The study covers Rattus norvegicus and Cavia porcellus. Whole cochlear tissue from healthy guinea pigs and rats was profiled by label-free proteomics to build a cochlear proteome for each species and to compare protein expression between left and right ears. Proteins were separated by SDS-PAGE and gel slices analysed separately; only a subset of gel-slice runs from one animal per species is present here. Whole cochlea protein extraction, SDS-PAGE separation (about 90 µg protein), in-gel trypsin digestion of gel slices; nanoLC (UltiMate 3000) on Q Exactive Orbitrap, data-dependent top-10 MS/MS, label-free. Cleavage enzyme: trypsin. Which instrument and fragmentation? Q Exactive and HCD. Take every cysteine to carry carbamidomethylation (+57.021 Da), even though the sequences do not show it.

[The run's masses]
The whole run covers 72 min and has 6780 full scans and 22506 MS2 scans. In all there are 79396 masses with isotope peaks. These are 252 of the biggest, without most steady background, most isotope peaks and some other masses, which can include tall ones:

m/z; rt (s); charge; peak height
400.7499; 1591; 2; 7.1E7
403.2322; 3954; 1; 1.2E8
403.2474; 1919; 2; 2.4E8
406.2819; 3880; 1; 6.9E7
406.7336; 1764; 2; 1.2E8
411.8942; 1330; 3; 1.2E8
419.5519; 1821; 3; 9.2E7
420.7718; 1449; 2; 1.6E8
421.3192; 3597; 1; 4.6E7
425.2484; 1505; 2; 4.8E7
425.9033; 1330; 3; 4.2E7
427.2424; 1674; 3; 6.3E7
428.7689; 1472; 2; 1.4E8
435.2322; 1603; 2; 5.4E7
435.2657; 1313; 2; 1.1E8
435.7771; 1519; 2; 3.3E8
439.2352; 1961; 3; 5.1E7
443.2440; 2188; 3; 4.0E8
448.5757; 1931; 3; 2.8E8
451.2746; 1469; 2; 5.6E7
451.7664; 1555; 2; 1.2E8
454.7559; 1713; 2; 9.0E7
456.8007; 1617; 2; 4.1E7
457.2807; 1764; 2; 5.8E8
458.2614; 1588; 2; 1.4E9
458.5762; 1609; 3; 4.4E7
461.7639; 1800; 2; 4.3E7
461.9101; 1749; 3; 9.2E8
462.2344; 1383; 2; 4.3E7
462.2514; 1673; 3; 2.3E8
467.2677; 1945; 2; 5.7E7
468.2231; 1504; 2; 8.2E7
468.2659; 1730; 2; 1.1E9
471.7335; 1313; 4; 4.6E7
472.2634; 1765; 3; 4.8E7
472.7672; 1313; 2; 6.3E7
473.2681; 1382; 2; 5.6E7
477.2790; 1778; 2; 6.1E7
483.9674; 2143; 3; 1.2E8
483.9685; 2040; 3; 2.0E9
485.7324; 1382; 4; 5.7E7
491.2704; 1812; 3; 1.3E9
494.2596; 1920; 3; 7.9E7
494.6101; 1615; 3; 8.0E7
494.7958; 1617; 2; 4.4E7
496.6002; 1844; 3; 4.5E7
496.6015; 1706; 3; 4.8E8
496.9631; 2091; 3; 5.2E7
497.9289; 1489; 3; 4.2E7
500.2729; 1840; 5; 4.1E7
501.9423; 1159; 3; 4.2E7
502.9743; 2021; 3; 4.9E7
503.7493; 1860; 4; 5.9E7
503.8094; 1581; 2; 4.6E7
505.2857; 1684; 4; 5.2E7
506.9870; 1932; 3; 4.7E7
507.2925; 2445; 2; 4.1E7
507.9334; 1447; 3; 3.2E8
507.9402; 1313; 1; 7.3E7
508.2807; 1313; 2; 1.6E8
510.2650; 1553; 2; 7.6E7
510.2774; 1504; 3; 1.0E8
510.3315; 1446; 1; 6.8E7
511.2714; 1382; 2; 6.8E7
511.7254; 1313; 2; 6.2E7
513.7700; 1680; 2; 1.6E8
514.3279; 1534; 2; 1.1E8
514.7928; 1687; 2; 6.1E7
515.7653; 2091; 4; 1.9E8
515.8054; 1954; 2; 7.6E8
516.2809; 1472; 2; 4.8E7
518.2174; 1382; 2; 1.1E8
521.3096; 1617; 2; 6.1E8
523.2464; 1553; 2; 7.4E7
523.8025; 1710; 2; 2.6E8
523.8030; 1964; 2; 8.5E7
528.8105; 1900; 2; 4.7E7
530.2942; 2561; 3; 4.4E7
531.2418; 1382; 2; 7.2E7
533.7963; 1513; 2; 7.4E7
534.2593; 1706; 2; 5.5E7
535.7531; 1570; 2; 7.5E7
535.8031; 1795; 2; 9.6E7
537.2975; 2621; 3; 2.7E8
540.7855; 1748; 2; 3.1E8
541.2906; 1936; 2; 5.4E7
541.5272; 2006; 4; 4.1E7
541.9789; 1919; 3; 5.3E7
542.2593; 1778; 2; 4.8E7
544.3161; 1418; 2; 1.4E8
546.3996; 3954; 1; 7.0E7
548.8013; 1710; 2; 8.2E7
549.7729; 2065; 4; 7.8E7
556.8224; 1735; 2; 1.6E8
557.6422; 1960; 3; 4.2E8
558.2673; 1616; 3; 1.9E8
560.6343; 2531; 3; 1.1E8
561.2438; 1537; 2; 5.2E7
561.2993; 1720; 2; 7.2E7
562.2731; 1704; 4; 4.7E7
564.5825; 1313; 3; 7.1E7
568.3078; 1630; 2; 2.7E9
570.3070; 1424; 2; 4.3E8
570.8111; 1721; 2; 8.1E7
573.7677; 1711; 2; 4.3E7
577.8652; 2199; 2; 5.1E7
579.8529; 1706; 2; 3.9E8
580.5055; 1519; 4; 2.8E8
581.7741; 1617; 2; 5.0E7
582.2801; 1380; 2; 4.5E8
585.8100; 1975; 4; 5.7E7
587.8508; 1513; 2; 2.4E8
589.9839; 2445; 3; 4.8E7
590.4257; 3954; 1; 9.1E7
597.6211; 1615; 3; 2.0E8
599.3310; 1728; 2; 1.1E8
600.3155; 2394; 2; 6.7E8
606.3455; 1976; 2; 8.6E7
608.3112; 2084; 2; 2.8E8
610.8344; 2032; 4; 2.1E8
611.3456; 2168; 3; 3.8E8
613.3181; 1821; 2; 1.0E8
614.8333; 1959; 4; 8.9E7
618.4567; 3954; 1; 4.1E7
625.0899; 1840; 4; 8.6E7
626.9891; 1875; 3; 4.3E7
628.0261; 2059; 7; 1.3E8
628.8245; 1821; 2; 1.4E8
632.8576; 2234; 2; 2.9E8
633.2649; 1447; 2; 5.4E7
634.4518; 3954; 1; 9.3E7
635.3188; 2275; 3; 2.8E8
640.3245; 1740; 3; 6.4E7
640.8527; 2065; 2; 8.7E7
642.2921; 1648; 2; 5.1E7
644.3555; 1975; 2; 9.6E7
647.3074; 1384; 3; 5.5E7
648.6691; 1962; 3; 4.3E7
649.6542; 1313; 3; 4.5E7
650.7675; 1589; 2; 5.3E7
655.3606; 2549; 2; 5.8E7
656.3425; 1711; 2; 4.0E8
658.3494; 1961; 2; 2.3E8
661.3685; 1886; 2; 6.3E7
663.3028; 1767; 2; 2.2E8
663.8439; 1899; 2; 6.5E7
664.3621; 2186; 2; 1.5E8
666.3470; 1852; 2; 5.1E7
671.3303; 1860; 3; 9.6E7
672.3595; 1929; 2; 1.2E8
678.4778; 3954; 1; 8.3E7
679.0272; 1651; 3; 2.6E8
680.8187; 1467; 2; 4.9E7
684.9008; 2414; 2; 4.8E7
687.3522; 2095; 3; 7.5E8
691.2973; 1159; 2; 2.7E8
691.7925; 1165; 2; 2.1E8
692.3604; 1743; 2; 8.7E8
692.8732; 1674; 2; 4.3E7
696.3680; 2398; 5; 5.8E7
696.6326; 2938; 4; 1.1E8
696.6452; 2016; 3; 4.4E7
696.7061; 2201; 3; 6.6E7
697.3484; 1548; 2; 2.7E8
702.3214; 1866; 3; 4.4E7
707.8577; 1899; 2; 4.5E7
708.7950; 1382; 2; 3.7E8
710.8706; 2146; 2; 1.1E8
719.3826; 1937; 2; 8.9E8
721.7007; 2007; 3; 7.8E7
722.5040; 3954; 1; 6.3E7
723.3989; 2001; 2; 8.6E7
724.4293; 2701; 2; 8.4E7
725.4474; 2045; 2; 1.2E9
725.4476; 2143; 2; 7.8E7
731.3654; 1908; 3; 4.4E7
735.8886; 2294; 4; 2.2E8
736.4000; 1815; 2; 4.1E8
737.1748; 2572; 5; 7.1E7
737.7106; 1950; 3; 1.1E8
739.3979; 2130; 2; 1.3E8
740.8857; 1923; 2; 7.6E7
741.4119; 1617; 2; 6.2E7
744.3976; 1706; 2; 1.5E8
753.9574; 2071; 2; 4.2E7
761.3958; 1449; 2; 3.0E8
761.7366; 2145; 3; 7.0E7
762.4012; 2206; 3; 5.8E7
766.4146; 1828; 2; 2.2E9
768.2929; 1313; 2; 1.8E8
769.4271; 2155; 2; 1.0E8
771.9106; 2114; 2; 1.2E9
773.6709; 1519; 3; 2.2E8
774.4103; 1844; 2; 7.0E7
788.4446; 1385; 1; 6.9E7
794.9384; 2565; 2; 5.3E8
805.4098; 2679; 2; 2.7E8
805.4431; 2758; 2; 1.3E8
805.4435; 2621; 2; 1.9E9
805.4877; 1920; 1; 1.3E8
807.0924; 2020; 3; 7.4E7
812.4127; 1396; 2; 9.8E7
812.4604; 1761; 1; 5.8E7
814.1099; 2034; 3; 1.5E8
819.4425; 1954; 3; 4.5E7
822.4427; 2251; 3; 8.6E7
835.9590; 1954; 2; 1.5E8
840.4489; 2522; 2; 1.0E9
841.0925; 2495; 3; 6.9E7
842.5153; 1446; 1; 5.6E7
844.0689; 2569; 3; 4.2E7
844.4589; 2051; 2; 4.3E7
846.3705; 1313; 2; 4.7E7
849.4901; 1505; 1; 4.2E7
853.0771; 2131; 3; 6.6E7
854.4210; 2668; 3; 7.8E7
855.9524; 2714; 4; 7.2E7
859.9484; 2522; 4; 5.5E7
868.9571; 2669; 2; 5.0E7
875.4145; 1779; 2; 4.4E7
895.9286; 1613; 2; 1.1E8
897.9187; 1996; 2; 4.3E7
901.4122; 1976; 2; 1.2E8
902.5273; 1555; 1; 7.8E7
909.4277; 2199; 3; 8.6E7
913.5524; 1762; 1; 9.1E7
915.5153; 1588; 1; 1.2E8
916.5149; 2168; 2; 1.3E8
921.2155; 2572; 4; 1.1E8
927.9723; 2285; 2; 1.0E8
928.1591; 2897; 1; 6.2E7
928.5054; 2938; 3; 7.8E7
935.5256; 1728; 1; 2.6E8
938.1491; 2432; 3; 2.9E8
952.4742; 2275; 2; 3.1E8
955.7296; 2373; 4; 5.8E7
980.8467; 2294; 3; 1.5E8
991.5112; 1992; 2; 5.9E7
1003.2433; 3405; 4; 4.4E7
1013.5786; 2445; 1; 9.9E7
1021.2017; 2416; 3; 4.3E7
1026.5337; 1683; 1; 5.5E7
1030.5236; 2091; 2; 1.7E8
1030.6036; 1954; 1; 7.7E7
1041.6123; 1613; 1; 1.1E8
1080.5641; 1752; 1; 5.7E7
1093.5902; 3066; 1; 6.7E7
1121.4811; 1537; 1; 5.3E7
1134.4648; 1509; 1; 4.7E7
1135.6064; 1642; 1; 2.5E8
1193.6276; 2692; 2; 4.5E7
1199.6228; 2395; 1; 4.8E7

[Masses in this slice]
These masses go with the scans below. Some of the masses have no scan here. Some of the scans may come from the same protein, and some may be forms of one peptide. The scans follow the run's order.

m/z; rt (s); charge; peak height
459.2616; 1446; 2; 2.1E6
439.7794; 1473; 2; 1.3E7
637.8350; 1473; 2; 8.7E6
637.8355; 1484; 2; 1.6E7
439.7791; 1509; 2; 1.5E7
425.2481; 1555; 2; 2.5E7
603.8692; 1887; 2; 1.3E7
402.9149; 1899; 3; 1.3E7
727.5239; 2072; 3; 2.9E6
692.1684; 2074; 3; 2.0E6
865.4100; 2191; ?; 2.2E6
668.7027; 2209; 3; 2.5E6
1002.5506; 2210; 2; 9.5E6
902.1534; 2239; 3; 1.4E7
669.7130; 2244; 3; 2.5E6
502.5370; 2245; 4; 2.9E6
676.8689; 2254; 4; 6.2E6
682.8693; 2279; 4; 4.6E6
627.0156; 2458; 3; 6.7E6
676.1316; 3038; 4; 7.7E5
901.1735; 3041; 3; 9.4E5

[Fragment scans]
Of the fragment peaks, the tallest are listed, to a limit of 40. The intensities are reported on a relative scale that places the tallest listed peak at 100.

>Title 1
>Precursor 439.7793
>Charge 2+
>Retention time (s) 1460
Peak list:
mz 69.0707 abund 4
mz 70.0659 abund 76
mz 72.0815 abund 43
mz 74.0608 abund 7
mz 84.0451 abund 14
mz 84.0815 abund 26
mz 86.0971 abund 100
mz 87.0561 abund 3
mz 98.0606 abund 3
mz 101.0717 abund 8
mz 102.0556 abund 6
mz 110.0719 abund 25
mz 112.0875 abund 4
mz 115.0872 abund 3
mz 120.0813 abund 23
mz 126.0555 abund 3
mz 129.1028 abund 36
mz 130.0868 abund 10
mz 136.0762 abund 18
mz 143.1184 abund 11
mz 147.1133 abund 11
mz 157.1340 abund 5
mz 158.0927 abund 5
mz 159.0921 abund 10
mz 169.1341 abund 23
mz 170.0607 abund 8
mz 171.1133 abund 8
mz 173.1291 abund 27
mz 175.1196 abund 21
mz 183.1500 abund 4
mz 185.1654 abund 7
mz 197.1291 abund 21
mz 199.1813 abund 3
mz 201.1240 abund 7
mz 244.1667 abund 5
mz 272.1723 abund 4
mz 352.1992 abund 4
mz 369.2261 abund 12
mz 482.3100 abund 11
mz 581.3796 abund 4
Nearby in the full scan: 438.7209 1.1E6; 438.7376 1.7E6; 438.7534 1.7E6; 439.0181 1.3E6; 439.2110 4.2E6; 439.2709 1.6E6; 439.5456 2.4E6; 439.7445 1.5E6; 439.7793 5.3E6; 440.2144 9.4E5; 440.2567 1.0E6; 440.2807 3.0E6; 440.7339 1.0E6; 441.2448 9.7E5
What it could be:
1) TVPVIPPR 99%
Labelled peaks:
* 70.0659 = P immonium
* 72.0815 = V immonium
* 74.0608 = a1
* 86.0971 = L/I immonium
* 112.0875 = R-NH3 immonium
* 158.0927 = y1-NH3
* 169.1341 = int VP-CO
* 173.1291 = a2
* 175.1196 = y1
* 197.1291 = int VP
* 201.1240 = b2
* 272.1723 = y2
* 352.1992 = y3-NH3
* 369.2261 = y3
* 482.3100 = y4
* 581.3796 = y5

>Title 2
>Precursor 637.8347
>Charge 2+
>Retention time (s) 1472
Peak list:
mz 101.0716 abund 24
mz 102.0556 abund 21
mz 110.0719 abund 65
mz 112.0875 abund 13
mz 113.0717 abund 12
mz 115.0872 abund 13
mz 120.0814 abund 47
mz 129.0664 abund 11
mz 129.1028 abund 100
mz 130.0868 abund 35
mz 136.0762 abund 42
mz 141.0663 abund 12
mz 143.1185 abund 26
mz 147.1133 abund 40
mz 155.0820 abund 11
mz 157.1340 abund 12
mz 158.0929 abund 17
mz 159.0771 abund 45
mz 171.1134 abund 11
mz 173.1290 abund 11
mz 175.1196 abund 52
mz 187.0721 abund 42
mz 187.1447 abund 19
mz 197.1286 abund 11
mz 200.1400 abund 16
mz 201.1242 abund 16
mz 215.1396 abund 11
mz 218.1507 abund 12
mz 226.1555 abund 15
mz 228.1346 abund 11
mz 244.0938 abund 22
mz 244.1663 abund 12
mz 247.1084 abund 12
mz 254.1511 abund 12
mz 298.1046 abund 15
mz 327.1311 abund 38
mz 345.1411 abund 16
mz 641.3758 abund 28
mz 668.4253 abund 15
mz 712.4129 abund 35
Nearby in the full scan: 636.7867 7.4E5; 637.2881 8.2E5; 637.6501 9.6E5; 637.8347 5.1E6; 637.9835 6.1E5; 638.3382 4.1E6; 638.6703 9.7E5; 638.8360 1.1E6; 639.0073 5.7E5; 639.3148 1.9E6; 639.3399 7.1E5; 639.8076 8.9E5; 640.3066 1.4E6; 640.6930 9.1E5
What it could be:
1) KGERGLP(+15.99)GM(+15.99)P(+15.99)GK 35%
2) SCRLCQPKPK as its M+1 isotope 15%
Different peptides fit this precursor.
Labelled peaks, assuming the first:
* 102.0556 = E immonium
* 112.0875 = R-NH3 immonium
* 129.1028 = y1-H2O
* 130.0868 = y1-NH3
* 147.1133 = y1
* 641.3758 = b6

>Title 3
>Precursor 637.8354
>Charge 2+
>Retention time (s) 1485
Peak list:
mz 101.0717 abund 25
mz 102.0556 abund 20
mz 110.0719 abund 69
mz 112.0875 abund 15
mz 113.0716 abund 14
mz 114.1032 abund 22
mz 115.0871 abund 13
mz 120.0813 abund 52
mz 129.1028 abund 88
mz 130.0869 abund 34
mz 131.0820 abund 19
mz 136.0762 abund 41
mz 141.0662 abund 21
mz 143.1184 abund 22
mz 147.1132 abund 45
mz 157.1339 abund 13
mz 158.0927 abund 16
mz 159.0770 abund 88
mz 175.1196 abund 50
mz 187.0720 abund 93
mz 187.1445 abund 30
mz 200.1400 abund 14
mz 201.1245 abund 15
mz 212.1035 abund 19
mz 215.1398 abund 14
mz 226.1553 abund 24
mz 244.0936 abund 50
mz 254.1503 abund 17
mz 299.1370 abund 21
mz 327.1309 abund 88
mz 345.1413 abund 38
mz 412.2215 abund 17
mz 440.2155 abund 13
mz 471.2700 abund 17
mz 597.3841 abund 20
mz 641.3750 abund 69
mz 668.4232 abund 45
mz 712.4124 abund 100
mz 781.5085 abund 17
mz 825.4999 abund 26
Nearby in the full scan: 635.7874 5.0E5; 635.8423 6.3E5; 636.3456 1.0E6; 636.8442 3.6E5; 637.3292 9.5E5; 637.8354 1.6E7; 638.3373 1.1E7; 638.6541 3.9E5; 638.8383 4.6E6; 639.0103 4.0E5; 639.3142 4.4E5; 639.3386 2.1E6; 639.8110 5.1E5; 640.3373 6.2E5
What it could be:
1) KGERGLP(+15.99)GM(+15.99)P(+15.99)GK 35%
Labelled peaks:
* 102.0556 = E immonium
* 112.0875 = R-NH3 immonium
* 129.1028 = y1-H2O
* 130.0869 = y1-NH3
* 147.1132 = y1
* 471.2700 = b4
* 641.3750 = b6

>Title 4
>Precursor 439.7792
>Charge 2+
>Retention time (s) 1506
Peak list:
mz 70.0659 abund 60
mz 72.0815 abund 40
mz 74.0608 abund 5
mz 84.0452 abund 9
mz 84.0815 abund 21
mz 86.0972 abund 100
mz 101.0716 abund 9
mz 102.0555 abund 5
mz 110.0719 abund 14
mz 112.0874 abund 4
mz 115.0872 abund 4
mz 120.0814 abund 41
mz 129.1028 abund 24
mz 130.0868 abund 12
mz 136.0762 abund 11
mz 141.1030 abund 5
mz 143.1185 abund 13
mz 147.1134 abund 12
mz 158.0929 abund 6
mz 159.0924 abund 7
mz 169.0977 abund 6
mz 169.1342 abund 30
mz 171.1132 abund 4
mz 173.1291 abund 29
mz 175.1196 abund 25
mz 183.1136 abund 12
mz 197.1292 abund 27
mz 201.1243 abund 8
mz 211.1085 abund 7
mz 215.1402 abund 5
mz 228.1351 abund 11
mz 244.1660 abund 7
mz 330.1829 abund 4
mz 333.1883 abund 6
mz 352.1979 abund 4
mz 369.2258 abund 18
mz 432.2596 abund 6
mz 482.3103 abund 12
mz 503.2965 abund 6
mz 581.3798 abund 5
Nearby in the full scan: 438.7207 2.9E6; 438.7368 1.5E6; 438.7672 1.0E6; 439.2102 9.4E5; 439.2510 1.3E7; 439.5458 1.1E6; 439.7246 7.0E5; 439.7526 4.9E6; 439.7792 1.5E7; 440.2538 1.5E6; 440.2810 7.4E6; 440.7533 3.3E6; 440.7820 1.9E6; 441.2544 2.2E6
The same precursor as scan 1. Recurring here: scan 1's b2, y1, y3, y4 and y5.
What it could be:
1) TVPVIPPR 99%
Labelled peaks:
* 70.0659 = P immonium
* 72.0815 = V immonium
* 74.0608 = a1
* 86.0972 = L/I immonium
* 112.0874 = R-NH3 immonium
* 158.0929 = y1-NH3
* 169.1342 = int VP-CO
* 173.1291 = a2
* 175.1196 = y1
* 183.1136 = b2-H2O
* 197.1292 = int VP
* 201.1243 = b2
* 352.1979 = y3-NH3
* 369.2258 = y3
* 482.3103 = y4
* 581.3798 = y5

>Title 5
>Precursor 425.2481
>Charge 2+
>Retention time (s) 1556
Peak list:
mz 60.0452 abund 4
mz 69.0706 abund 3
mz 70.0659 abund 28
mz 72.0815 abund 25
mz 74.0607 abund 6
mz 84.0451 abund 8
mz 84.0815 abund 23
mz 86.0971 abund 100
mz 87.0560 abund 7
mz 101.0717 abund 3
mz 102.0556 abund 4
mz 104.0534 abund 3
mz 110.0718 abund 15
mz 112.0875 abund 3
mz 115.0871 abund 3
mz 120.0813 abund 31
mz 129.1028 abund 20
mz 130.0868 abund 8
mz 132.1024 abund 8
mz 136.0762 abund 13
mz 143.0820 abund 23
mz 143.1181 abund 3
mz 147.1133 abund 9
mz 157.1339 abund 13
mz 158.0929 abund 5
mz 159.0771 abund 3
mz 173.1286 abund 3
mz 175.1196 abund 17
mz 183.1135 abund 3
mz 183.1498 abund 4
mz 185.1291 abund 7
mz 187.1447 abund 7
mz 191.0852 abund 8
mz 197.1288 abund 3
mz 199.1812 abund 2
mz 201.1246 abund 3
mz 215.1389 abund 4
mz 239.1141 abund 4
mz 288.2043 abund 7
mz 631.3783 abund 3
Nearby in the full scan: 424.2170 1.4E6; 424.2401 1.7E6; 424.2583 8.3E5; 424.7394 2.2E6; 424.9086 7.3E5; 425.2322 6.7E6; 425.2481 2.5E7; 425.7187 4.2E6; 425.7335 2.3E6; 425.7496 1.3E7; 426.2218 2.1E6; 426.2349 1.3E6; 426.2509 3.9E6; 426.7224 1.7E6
What it could be: not identified

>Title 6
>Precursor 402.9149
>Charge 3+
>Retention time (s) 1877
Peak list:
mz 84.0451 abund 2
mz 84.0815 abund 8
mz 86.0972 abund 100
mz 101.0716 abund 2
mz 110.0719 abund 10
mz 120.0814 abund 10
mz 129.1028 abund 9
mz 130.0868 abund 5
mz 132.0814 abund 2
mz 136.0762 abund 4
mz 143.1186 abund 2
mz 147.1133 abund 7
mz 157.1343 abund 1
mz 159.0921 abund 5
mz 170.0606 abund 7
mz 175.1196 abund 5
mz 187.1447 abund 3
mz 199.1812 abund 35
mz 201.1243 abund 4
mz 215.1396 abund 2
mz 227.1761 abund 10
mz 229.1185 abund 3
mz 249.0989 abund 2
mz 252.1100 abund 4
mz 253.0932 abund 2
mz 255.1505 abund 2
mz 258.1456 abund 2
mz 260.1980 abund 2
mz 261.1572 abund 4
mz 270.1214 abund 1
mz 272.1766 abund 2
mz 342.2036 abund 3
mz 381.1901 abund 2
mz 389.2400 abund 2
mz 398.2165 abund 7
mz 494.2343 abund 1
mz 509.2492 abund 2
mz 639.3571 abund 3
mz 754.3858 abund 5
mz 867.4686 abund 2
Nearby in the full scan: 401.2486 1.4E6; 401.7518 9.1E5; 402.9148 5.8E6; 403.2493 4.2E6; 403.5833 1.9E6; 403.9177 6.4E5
What it could be:
1) LLLLDLQHNK 99%
Labelled peaks:
* 84.0451 = Q-NH3 immonium
* 84.0815 = K-NH3 immonium
* 86.0972 = L/I immonium
* 101.0716 = Q immonium
* 110.0719 = H immonium
* 129.1028 = y1-H2O
* 130.0868 = y1-NH3
* 147.1133 = y1
* 199.1812 = a2
* 201.1243 = int LD-CO
* 227.1761 = b2
* 229.1185 = int LD
* 252.1100 = int HN
* 261.1572 = y2
* 342.2036 = int LLD
* 381.1901 = y3-NH3
* 398.2165 = y3
* 494.2343 = int DLQH
* 509.2492 = y4-NH3
* 639.3571 = y5
* 754.3858 = y6
* 867.4686 = y7

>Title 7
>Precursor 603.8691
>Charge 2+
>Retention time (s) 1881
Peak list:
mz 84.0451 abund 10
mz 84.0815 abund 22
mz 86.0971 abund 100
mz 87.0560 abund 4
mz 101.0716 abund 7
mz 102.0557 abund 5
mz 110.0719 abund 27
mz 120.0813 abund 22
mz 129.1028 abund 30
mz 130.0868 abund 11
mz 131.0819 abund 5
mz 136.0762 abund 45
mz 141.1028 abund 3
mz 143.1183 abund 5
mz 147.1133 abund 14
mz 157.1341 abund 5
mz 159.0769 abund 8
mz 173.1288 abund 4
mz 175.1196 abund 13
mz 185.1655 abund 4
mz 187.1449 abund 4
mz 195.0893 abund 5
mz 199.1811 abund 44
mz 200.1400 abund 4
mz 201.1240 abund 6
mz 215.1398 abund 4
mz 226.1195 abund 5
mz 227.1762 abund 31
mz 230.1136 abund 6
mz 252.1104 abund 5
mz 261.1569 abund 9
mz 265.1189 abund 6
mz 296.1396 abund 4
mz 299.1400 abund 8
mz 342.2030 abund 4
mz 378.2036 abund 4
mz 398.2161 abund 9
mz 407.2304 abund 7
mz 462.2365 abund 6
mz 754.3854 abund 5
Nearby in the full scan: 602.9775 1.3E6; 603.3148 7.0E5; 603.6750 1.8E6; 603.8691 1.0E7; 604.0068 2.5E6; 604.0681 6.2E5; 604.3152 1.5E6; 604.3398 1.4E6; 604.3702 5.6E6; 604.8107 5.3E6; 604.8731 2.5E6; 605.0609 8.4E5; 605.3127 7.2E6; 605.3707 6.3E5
The same neutral mass as scan 6, at another charge and at about the same time. Recurring here: scan 6's b2, y1, y2, y3 and y6.
What it could be:
1) LLLLDLQHNK 99%
Labelled peaks:
* 84.0451 = Q-NH3 immonium
* 84.0815 = K-NH3 immonium
* 86.0971 = L/I immonium
* 87.0560 = N immonium
* 101.0716 = Q immonium
* 110.0719 = H immonium
* 129.1028 = y1-H2O
* 130.0868 = y1-NH3
* 147.1133 = y1
* 199.1811 = a2
* 227.1762 = b2
* 252.1104 = int HN
* 261.1569 = y2
* 342.2030 = int LLD
* 398.2161 = y3
* 754.3854 = y6

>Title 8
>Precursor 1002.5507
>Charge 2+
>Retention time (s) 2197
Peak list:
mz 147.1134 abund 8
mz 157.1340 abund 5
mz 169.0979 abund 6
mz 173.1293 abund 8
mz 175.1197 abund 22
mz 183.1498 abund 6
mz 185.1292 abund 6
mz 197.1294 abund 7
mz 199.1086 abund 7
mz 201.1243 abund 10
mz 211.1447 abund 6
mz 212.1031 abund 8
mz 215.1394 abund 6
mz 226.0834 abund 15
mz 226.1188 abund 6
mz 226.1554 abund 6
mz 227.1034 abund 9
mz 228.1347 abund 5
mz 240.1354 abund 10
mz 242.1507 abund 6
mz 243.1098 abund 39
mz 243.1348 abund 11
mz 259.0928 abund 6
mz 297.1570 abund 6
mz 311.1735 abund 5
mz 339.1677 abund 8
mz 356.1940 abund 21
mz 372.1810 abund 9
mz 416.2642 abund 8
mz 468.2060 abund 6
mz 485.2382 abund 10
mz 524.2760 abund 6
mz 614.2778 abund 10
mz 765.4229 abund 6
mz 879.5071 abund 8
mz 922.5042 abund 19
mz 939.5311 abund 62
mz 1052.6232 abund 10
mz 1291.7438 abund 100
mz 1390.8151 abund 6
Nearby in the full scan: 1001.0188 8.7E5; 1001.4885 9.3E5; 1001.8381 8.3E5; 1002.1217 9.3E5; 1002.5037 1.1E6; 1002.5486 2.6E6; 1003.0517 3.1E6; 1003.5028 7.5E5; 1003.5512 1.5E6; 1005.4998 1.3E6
What it could be:
1) NQLEEVPAALPPSLEQLR 99%
Labelled peaks:
* 157.1340 = int AL-CO
* 169.0979 = int PA
* 173.1293 = int SL-CO
* 175.1197 = y1
* 183.1498 = int LP-CO
* 185.1292 = int AL
* 197.1294 = int VP
* 201.1243 = int SL
* 211.1447 = int LP
* 215.1394 = int LE-CO
* 226.0834 = b2-NH3
* 240.1354 = int PAA
* 242.1507 = int QL
* 243.1098 = b2
* 243.1348 = int LE
* 259.0928 = int EE
* 339.1677 = b3-NH3
* 356.1940 = b3
* 372.1810 = int LEE
* 416.2642 = y3
* 485.2382 = b4
* 524.2760 = int PPSLE
* 614.2778 = b5
* 922.5042 = y8-NH3
* 939.5311 = y8
* 1052.6232 = y9
* 1291.7438 = y12
* 1390.8151 = y13

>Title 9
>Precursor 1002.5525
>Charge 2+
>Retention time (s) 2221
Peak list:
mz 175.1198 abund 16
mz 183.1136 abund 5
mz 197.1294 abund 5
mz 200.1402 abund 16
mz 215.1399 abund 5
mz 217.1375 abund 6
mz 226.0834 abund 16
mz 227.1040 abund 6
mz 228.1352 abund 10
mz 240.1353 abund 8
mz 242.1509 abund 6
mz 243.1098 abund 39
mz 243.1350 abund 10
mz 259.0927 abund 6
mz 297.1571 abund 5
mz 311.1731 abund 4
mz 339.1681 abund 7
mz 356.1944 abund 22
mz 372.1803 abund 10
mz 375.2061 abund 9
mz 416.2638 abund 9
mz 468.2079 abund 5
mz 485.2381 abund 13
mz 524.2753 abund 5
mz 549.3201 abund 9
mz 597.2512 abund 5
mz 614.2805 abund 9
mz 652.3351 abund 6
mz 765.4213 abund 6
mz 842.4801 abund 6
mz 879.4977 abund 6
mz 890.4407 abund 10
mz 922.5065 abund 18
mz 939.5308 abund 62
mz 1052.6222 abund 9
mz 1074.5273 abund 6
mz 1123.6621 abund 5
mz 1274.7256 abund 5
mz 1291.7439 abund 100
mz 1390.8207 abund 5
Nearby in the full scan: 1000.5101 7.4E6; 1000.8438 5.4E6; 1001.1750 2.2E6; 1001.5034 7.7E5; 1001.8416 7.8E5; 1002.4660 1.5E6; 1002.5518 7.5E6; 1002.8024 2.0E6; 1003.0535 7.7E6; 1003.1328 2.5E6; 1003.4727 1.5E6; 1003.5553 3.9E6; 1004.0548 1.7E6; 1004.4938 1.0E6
Same precursor as scan 8 and at about the same time. Recurring here: that scan's b4, b5, y1, y3, y8, y9, y12 and y13.
What it could be:
1) NQLEEVPAALPPSLEQLR 99%
Labelled peaks:
* 175.1198 = y1
* 197.1294 = int VP
* 215.1399 = int LE-CO
* 226.0834 = b2-NH3
* 240.1353 = int PAA
* 242.1509 = int QL
* 243.1098 = b2
* 243.1350 = int LE
* 259.0927 = int EE
* 339.1681 = b3-NH3
* 356.1944 = b3
* 372.1803 = int LEE
* 416.2638 = y3
* 468.2079 = b4-NH3
* 485.2381 = b4
* 524.2753 = int PPSLE
* 597.2512 = b5-NH3
* 614.2805 = b5
* 652.3351 = int PPSLEQ
* 842.4801 = y7
* 922.5065 = y8-NH3
* 939.5308 = y8
* 1052.6222 = y9
* 1123.6621 = y10
* 1274.7256 = y12-NH3
* 1291.7439 = y12
* 1390.8207 = y13

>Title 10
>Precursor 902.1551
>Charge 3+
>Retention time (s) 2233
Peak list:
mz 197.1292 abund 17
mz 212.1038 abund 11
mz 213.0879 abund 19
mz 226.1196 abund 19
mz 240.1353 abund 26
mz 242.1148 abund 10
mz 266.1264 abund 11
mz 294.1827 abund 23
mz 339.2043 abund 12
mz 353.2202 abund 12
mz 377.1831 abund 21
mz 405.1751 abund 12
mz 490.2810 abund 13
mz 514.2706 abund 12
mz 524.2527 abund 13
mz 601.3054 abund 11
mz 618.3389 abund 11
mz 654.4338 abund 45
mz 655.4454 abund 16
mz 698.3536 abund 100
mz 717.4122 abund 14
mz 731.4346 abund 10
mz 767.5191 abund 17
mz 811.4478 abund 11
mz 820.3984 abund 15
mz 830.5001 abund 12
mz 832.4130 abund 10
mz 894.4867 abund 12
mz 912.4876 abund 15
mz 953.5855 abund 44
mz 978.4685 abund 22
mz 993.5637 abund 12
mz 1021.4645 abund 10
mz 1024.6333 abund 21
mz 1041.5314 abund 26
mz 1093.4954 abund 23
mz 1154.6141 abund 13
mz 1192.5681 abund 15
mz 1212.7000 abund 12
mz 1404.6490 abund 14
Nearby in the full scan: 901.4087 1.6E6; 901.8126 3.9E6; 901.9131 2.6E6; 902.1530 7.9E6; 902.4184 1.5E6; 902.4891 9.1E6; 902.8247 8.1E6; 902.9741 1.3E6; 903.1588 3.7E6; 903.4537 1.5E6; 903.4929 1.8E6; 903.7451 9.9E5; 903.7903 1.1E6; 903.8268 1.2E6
What it could be:
1) VPAALHQLYLDSNKIETIPSGYFK 99%
Labelled peaks:
* 197.1292 = b2
* 240.1353 = int PAA
* 242.1148 = int PSG
* 294.1827 = y2
* 339.2043 = b4
* 353.2202 = int PAAL
* 490.2810 = int PAALH
* 514.2706 = y4
* 601.3054 = y5
* 618.3389 = int PAALHQ
* 698.3536 = y6
* 717.4122 = b7
* 811.4478 = y7
* 830.5001 = b8
* 894.4867 = y8-H2O
* 912.4876 = y8
* 993.5637 = b9
* 1041.5314 = y9
* 1154.6141 = y10
Another precursor seems to contribute: YSFPDVDSASGEAFGPR [z=2] - y8 820.3984, y10 978.4685, y11 1093.4954, y12 1192.5681, y14 1404.6490

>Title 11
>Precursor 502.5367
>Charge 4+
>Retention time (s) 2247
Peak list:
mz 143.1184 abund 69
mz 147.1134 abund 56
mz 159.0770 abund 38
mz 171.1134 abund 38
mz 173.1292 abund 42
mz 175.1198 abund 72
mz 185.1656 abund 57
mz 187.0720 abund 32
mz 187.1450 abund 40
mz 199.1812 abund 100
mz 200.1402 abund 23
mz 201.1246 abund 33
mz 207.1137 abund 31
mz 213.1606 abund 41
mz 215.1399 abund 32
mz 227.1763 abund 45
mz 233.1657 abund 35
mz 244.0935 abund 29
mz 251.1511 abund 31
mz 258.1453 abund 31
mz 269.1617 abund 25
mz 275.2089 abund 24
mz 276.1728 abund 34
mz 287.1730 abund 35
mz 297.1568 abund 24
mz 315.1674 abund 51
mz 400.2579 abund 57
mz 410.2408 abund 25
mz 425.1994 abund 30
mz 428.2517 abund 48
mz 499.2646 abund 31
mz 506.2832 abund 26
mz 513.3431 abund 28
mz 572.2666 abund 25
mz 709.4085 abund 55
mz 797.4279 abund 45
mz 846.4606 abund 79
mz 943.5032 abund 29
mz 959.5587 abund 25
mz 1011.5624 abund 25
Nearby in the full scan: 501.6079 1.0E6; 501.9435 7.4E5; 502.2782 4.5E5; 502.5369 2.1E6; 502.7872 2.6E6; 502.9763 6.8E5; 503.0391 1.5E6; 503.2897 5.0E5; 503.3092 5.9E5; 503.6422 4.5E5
What it could be:
1) ILGSGIFSSSVLHGMVFKK 90%
Labelled peaks:
* 147.1134 = y1
* 199.1812 = a2
* 227.1763 = b2
* 258.1453 = int LGS
* 275.2089 = y2
* 315.1674 = int LGSG
* 400.2579 = a5
* 410.2408 = b5-H2O
* 425.1994 = int HGMV
* 428.2517 = b5
* 506.2832 = int MVFK
* 709.4085 = y6
* 846.4606 = y7
* 959.5587 = y8

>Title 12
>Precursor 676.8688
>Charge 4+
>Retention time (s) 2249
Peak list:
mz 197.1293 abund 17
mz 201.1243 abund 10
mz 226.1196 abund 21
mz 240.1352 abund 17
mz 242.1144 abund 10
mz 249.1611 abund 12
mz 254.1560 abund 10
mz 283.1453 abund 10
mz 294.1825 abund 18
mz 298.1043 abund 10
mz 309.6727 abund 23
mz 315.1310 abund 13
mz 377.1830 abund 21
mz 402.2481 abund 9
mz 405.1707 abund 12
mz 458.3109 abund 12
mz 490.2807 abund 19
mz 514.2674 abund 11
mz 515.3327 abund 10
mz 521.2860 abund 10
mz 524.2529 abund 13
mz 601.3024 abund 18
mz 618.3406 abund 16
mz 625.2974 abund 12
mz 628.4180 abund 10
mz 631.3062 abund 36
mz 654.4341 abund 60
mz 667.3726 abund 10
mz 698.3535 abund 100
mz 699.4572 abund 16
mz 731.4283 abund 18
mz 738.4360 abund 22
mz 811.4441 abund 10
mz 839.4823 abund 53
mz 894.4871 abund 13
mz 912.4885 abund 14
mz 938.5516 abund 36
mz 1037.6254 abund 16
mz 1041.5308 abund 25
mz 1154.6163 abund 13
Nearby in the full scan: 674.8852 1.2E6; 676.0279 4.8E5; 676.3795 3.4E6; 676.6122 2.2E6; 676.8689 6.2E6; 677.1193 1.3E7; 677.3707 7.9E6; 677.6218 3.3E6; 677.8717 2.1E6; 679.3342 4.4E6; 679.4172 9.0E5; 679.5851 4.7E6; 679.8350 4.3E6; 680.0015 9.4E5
Same neutral mass as scan 10, in a different charge state and at about the same time. The peaks in common include scan 10's y2, y4, y5, y6, y7, y8, y9 and y10.
What it could be:
1) VPAALHQLYLDSNKIETIPSGYFK 90%
Labelled peaks:
* 197.1293 = b2
* 240.1352 = int PAA
* 242.1144 = int PSG
* 294.1825 = y2
* 490.2807 = int PAALH
* 514.2674 = y4
* 601.3024 = y5
* 618.3406 = int PAALHQ
* 698.3535 = y6
* 811.4441 = y7
* 912.4885 = y8
* 1041.5308 = y9
* 1154.6163 = y10

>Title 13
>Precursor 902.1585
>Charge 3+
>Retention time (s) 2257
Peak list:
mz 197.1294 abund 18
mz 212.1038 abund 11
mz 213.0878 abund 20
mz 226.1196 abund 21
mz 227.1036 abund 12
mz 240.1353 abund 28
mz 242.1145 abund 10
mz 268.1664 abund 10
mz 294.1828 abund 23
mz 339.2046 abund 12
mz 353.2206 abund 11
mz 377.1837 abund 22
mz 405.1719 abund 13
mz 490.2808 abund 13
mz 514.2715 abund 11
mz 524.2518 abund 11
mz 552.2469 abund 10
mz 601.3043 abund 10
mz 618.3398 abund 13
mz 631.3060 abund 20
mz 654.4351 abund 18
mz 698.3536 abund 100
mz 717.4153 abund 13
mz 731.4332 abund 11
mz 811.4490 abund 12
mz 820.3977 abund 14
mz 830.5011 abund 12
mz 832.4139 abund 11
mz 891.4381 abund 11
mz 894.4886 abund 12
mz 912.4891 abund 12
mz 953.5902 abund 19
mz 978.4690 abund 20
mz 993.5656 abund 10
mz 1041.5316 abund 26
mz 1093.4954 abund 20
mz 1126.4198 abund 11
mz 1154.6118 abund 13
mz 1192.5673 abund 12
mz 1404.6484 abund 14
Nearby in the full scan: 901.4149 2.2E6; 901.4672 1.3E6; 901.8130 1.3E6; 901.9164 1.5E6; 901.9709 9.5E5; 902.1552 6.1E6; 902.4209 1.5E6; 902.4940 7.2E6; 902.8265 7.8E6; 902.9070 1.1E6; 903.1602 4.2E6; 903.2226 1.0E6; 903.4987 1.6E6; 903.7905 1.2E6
Same neutral mass as scan 12, at another charge and at about the same time. Shared peaks include scan 12's y2, y4, y5, y6, y7, y8, y9 and y10.
What it could be:
1) VPAALHQLYLDSNKIETIPSGYFK 99%
Labelled peaks:
* 197.1294 = b2
* 240.1353 = int PAA
* 242.1145 = int PSG
* 268.1664 = b3
* 294.1828 = y2
* 339.2046 = b4
* 353.2206 = int PAAL
* 490.2808 = int PAALH
* 514.2715 = y4
* 552.2469 = int PSGYF
* 601.3043 = y5
* 618.3398 = int PAALHQ
* 698.3536 = y6
* 717.4153 = b7
* 811.4490 = y7
* 830.5011 = b8
* 894.4886 = y8-H2O
* 912.4891 = y8
* 993.5656 = b9
* 1041.5316 = y9
* 1154.6118 = y10
Another precursor seems to contribute: YSFPDVDSASGEAFGPR [z=2] - y8 820.3977, y9 891.4381, y10 978.4690, y11 1093.4954, y12 1192.5673, y14 1404.6484

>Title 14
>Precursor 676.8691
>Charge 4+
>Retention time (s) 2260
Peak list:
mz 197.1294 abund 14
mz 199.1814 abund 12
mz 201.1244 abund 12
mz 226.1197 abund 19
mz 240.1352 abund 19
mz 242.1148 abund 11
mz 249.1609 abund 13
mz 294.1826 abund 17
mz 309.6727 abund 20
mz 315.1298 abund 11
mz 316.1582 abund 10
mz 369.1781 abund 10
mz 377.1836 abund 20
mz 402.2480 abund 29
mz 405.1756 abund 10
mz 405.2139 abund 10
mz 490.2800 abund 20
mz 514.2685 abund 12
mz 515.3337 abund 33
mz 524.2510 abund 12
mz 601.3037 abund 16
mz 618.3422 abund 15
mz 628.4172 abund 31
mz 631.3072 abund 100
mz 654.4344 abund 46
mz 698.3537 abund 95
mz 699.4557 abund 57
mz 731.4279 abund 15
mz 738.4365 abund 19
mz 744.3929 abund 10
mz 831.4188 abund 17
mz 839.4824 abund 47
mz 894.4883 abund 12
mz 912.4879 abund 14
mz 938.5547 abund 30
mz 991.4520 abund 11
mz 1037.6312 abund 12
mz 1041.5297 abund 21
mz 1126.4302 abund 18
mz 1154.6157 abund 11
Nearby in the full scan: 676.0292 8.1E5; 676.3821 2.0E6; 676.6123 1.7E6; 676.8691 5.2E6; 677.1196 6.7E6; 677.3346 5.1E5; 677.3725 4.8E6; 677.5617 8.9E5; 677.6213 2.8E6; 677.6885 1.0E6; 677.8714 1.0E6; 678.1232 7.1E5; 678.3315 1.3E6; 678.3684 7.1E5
Same precursor as scan 12 and at about the same time. Shared peaks include that scan's b2, y2, y4, y5, y6, y8, y9 and y10.
What it could be:
1) VPAALHQLYLDSNKIETIPSGYFK 90%
Labelled peaks:
* 197.1294 = b2
* 240.1352 = int PAA
* 242.1148 = int PSG
* 294.1826 = y2
* 405.1756 = int PSGY
* 405.2139 = int QLY
* 490.2800 = int PAALH
* 514.2685 = y4
* 601.3037 = y5
* 618.3422 = int PAALHQ
* 698.3537 = y6
* 912.4879 = y8
* 1041.5297 = y9
* 1154.6157 = y10

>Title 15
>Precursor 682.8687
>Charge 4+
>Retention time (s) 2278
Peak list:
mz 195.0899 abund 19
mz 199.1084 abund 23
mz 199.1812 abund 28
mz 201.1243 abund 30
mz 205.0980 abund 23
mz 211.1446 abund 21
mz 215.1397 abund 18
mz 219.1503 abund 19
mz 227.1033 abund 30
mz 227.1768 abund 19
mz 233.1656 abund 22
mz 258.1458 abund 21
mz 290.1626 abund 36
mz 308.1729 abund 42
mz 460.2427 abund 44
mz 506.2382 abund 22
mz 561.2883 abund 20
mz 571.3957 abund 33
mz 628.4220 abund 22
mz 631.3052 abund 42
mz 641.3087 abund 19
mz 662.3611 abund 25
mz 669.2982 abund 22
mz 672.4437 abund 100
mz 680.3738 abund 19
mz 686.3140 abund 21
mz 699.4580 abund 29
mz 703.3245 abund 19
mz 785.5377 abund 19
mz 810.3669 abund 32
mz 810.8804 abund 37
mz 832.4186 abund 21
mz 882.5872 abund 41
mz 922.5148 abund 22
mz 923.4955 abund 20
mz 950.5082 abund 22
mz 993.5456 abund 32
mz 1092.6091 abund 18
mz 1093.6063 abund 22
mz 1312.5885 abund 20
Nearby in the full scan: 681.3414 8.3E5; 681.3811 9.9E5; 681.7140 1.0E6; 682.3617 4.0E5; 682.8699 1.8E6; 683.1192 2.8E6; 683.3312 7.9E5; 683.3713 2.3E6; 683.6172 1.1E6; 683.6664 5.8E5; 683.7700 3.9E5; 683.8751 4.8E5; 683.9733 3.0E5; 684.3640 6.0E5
What it could be:
1) GLHPNKEDHETFVDINPLTGIILR 90%
Labelled peaks:
* 290.1626 = b3-H2O
* 308.1729 = b3
* 506.2382 = b9-NH3^2
* 571.3957 = y5
* 672.4437 = y6
* 703.3245 = b12^2
* 785.5377 = y7
* 810.3669 = b14^2
* 882.5872 = y8
Another precursor seems to contribute: REPLPSLEAVYLITPSEK [z=3] - y4 460.2427, y5 561.2883, b6 680.3738, b9 993.5456, b10 1092.6091

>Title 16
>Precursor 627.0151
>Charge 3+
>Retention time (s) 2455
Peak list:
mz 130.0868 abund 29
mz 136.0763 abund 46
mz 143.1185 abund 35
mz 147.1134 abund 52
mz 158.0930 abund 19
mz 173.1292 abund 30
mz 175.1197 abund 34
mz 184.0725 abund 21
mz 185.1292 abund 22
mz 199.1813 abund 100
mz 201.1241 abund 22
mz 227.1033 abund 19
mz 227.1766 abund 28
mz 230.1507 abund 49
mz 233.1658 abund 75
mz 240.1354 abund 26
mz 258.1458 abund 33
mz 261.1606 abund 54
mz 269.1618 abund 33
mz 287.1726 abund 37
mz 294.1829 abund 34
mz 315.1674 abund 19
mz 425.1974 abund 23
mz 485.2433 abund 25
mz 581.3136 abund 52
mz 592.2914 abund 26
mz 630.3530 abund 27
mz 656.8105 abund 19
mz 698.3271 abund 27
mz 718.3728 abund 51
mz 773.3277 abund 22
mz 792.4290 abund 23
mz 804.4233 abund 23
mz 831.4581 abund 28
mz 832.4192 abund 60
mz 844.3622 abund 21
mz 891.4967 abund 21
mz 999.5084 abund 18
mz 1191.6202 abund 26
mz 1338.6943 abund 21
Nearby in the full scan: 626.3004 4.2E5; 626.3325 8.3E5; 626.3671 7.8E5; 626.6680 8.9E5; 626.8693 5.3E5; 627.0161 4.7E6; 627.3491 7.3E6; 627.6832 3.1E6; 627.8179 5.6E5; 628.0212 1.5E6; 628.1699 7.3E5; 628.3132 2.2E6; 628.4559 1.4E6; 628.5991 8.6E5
Against scan 11, the neutral mass is about 128.09 Da lighter. The peaks in common include that scan's b2 and y1. Moved by the same mass: that scan's y6 to 581.3136 (y5 here), y7 to 718.3728 (y6 here), y8 to 831.4581 (y7 here).
What it could be:
1) ILGSGIFSSSVLHGMVFK 90%
Labelled peaks:
* 130.0868 = y1-NH3
* 147.1134 = y1
* 199.1813 = a2
* 227.1766 = b2
* 240.1354 = int LGS-H2O
* 258.1458 = int LGS
* 294.1829 = y2
* 315.1674 = int LGSG
* 425.1974 = int HGMV
* 581.3136 = y5
* 718.3728 = y6
* 831.4581 = y7
* 1191.6202 = y11
* 1338.6943 = y12

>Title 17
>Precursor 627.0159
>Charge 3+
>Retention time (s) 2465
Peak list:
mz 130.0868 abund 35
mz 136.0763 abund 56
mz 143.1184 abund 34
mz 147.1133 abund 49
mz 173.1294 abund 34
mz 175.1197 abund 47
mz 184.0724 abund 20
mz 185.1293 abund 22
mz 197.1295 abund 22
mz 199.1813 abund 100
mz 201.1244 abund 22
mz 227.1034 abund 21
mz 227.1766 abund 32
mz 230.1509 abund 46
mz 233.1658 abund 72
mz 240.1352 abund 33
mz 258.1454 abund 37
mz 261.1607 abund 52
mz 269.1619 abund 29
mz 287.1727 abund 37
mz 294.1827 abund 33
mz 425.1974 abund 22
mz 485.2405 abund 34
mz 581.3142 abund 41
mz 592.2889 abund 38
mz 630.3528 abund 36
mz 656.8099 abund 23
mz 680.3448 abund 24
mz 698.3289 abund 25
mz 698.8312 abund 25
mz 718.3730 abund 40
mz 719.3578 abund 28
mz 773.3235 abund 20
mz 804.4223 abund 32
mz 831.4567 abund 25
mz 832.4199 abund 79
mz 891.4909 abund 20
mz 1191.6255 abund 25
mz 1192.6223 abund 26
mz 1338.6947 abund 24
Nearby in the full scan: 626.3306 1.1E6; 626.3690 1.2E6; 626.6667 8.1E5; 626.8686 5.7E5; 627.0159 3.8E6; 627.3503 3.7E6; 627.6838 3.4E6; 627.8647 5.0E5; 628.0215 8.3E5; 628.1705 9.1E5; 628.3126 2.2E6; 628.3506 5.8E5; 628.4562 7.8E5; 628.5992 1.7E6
Same precursor as scan 16 and at about the same time. Recurring here: that scan's b2, y1, y2, y5, y6, y7, y11 and y12.
What it could be:
1) ILGSGIFSSSVLHGMVFK 99%
Labelled peaks:
* 130.0868 = y1-NH3
* 147.1133 = y1
* 197.1295 = y3^2
* 199.1813 = a2
* 227.1766 = b2
* 240.1352 = int LGS-H2O
* 258.1454 = int LGS
* 294.1827 = y2
* 425.1974 = int HGMV
* 581.3142 = y5
* 718.3730 = y6
* 831.4567 = y7
* 1191.6255 = y11
* 1192.6223 = y11 13C
* 1338.6947 = y12

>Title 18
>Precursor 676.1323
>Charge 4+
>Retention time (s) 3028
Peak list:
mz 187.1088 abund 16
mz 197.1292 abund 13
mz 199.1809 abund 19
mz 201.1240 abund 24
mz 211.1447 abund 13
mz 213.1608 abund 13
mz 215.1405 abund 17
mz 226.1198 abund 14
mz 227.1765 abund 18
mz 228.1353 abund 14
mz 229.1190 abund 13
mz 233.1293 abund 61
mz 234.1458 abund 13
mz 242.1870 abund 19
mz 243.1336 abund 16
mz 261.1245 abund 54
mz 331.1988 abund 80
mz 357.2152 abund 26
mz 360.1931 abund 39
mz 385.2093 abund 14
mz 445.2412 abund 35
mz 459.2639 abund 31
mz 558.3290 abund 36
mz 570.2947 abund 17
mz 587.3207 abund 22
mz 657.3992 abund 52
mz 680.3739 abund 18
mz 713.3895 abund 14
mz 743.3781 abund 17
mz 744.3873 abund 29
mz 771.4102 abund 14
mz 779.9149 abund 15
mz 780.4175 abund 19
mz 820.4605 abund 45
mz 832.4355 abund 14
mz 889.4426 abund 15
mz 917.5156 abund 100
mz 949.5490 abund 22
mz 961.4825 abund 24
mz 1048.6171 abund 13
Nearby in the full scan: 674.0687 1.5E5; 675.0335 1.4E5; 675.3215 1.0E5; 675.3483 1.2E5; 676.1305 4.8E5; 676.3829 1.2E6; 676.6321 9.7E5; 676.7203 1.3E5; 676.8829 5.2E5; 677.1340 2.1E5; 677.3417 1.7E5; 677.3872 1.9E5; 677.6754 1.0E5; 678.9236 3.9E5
What it could be:
1) LKDIAGDFKEQLEALIPYVLNPSK 99%
Labelled peaks:
* 199.1809 = int LI-CO
* 201.1240 = int DI-CO
* 211.1447 = int IP
* 213.1608 = int VL
* 215.1405 = int LE-CO
* 227.1765 = int LI
* 228.1353 = int LN
* 229.1190 = int DI
* 233.1293 = int PY-CO
* 234.1458 = y2
* 242.1870 = b2
* 243.1336 = int LE
* 261.1245 = int PY
* 331.1988 = y3
* 357.2152 = b3
* 360.1931 = int PYV
* 445.2412 = y4
* 459.2639 = y8^2
* 558.3290 = y5
* 587.3207 = int PYVLN
* 657.3992 = y6
* 713.3895 = b7
* 744.3873 = b13^2
* 771.4102 = b14-NH3^2
* 779.9149 = b14^2
* 780.4175 = b14^2 13C
* 820.4605 = y7
* 917.5156 = y8

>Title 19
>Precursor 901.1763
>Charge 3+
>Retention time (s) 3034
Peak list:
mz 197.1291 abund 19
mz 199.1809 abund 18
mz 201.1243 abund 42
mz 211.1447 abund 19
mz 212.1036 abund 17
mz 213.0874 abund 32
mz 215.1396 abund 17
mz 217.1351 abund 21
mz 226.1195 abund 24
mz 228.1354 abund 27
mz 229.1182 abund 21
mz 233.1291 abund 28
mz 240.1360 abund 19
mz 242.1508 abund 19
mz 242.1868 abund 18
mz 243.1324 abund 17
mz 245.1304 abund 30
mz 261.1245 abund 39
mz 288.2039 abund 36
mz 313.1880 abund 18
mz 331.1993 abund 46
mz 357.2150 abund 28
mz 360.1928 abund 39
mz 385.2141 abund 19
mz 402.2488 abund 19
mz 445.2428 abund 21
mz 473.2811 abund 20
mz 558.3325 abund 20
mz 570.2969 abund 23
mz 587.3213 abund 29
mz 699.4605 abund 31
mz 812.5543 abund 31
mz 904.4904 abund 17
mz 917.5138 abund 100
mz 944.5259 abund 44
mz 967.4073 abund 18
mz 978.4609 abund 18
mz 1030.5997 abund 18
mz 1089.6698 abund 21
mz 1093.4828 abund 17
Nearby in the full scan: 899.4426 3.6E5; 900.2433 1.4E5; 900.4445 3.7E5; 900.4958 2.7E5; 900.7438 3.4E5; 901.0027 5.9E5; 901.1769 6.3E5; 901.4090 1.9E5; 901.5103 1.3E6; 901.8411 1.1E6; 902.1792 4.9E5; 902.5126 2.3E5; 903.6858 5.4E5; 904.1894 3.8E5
The same neutral mass as scan 18, in a different charge state and at about the same time. The peaks in common include that scan's b2, b3, y3, y4, y5 and y8.
What it could be:
1) LKDIAGDFKEQLEALIPYVLNPSK 90%
Labelled peaks:
* 242.1508 = int IAG
* 242.1868 = b2
* 313.1880 = y3-H2O
* 331.1993 = y3
* 357.2150 = b3
* 360.1928 = int PYV
* 445.2428 = y4
* 473.2811 = int IPYV
* 558.3325 = y5
* 587.3213 = int PYVLN
* 917.5138 = y8
* 1030.5997 = y9

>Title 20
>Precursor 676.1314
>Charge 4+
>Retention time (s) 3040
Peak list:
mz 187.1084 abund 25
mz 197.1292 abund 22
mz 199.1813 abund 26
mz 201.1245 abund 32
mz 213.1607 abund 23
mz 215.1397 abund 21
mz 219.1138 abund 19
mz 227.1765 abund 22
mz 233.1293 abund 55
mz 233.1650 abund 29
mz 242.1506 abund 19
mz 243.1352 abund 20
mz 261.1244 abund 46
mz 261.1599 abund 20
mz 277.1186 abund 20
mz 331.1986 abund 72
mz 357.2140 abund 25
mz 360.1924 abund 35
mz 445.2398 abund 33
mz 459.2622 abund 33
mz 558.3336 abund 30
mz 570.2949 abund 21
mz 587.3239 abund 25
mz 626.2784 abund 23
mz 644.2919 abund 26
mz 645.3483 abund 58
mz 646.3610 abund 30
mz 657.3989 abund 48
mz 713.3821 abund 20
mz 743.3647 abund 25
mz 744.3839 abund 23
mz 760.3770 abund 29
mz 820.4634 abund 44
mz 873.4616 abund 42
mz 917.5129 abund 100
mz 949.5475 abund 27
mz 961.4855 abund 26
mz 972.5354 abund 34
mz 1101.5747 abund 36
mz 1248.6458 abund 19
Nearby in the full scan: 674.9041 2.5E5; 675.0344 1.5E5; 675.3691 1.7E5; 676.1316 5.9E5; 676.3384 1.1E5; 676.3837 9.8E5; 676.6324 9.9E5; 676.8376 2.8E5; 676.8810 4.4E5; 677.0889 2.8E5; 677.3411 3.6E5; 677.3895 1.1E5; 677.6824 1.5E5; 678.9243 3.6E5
The same precursor as scan 18 and at about the same time. Shared peaks include scan 18's b13^2, y3, y4, y5, y6, y7, y8 and y8^2.
What it could be:
1) LKDIAGDFKEQLEALIPYVLNPSK 90%
Labelled peaks:
* 242.1506 = int IAG
* 331.1986 = y3
* 357.2140 = b3
* 360.1924 = int PYV
* 445.2398 = y4
* 459.2622 = y8^2
* 558.3336 = y5
* 587.3239 = int PYVLN
* 657.3989 = y6
* 713.3821 = b7
* 744.3839 = b13^2
* 820.4634 = y7
* 917.5129 = y8

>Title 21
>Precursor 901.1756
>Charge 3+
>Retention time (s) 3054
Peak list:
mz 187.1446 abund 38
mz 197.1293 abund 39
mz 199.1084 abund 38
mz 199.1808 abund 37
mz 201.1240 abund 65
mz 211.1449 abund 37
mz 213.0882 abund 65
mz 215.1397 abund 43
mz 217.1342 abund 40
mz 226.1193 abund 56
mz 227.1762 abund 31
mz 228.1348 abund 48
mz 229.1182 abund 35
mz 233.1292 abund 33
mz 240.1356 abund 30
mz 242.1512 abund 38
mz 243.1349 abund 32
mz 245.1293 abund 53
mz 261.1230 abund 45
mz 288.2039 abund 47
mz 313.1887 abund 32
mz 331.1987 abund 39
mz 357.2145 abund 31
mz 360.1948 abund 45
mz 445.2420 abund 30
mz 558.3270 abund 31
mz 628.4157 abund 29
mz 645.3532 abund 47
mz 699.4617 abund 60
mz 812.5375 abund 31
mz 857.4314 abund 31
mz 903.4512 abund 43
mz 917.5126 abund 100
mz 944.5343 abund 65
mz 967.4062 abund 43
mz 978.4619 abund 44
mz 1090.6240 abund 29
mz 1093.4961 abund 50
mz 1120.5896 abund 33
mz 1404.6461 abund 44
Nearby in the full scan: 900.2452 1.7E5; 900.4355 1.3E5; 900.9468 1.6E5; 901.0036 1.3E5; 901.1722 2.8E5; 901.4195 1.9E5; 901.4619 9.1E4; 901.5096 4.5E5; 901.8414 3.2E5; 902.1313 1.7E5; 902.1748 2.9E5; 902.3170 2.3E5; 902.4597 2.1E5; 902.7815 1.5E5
The same precursor as scan 19 and at about the same time. Shared peaks include that scan's b3, y3, y4, y5 and y8.
What it could be:
1) LKDIAGDFKEQLEALIPYVLNPSK 60%
Labelled peaks:
* 313.1887 = y3-H2O
* 331.1987 = y3
* 357.2145 = b3
* 445.2420 = y4
* 558.3270 = y5
* 917.5126 = y8

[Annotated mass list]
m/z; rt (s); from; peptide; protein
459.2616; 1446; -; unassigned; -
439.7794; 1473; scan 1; TVPVIPPR; PRELP
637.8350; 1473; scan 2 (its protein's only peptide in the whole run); KGERGLP(+15.99)GM(+15.99)P(+15.99)GK (only a guess); Col13a1, if the peptide is right (rests on one peptide)
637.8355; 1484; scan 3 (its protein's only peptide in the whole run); KGERGLP(+15.99)GM(+15.99)P(+15.99)GK (only a guess); Col13a1, if the peptide is right (rests on one peptide)
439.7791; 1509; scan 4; TVPVIPPR; PRELP
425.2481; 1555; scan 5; unassigned; -
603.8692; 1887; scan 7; LLLLDLQHNK; PRELP
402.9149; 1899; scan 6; LLLLDLQHNK; PRELP
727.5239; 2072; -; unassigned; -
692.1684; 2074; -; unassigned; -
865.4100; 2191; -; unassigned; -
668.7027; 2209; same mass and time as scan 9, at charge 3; NQLEEVPAALPPSLEQLR; PRELP
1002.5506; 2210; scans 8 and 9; NQLEEVPAALPPSLEQLR; PRELP
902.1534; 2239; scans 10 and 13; VPAALHQLYLDSNKIETIPSGYFK; PRELP
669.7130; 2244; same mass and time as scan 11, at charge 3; ILGSGIFSSSVLHGMVFKK; CCT8
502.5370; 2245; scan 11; ILGSGIFSSSVLHGMVFKK; CCT8
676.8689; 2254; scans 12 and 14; VPAALHQLYLDSNKIETIPSGYFK; PRELP
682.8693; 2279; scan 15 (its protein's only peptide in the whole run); GLHPNKEDHETFVDINPLTGIILR; SCARB2 (rests on one peptide)
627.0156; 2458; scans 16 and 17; ILGSGIFSSSVLHGMVFK; CCT8
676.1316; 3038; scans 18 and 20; LKDIAGDFKEQLEALIPYVLNPSK; ATL3
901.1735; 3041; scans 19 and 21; LKDIAGDFKEQLEALIPYVLNPSK; ATL3

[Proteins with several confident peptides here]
- Scans 1, 4, 6, 7, 8, 9, 10, 12, 13 and 14: 4 peptides of Proline and arginine rich end leucine rich repeat protein (PRELP, A0A286XFW4). These scans cover residues 98-105, 162-179, 199-208 and 242-265 of its 384 residues.
- Scans 11, 16 and 17: 2 peptides of T-complex protein 1 subunit theta (CCT8, A0A286Y3B4). These scans cover residues 207-225 of its 553 residues.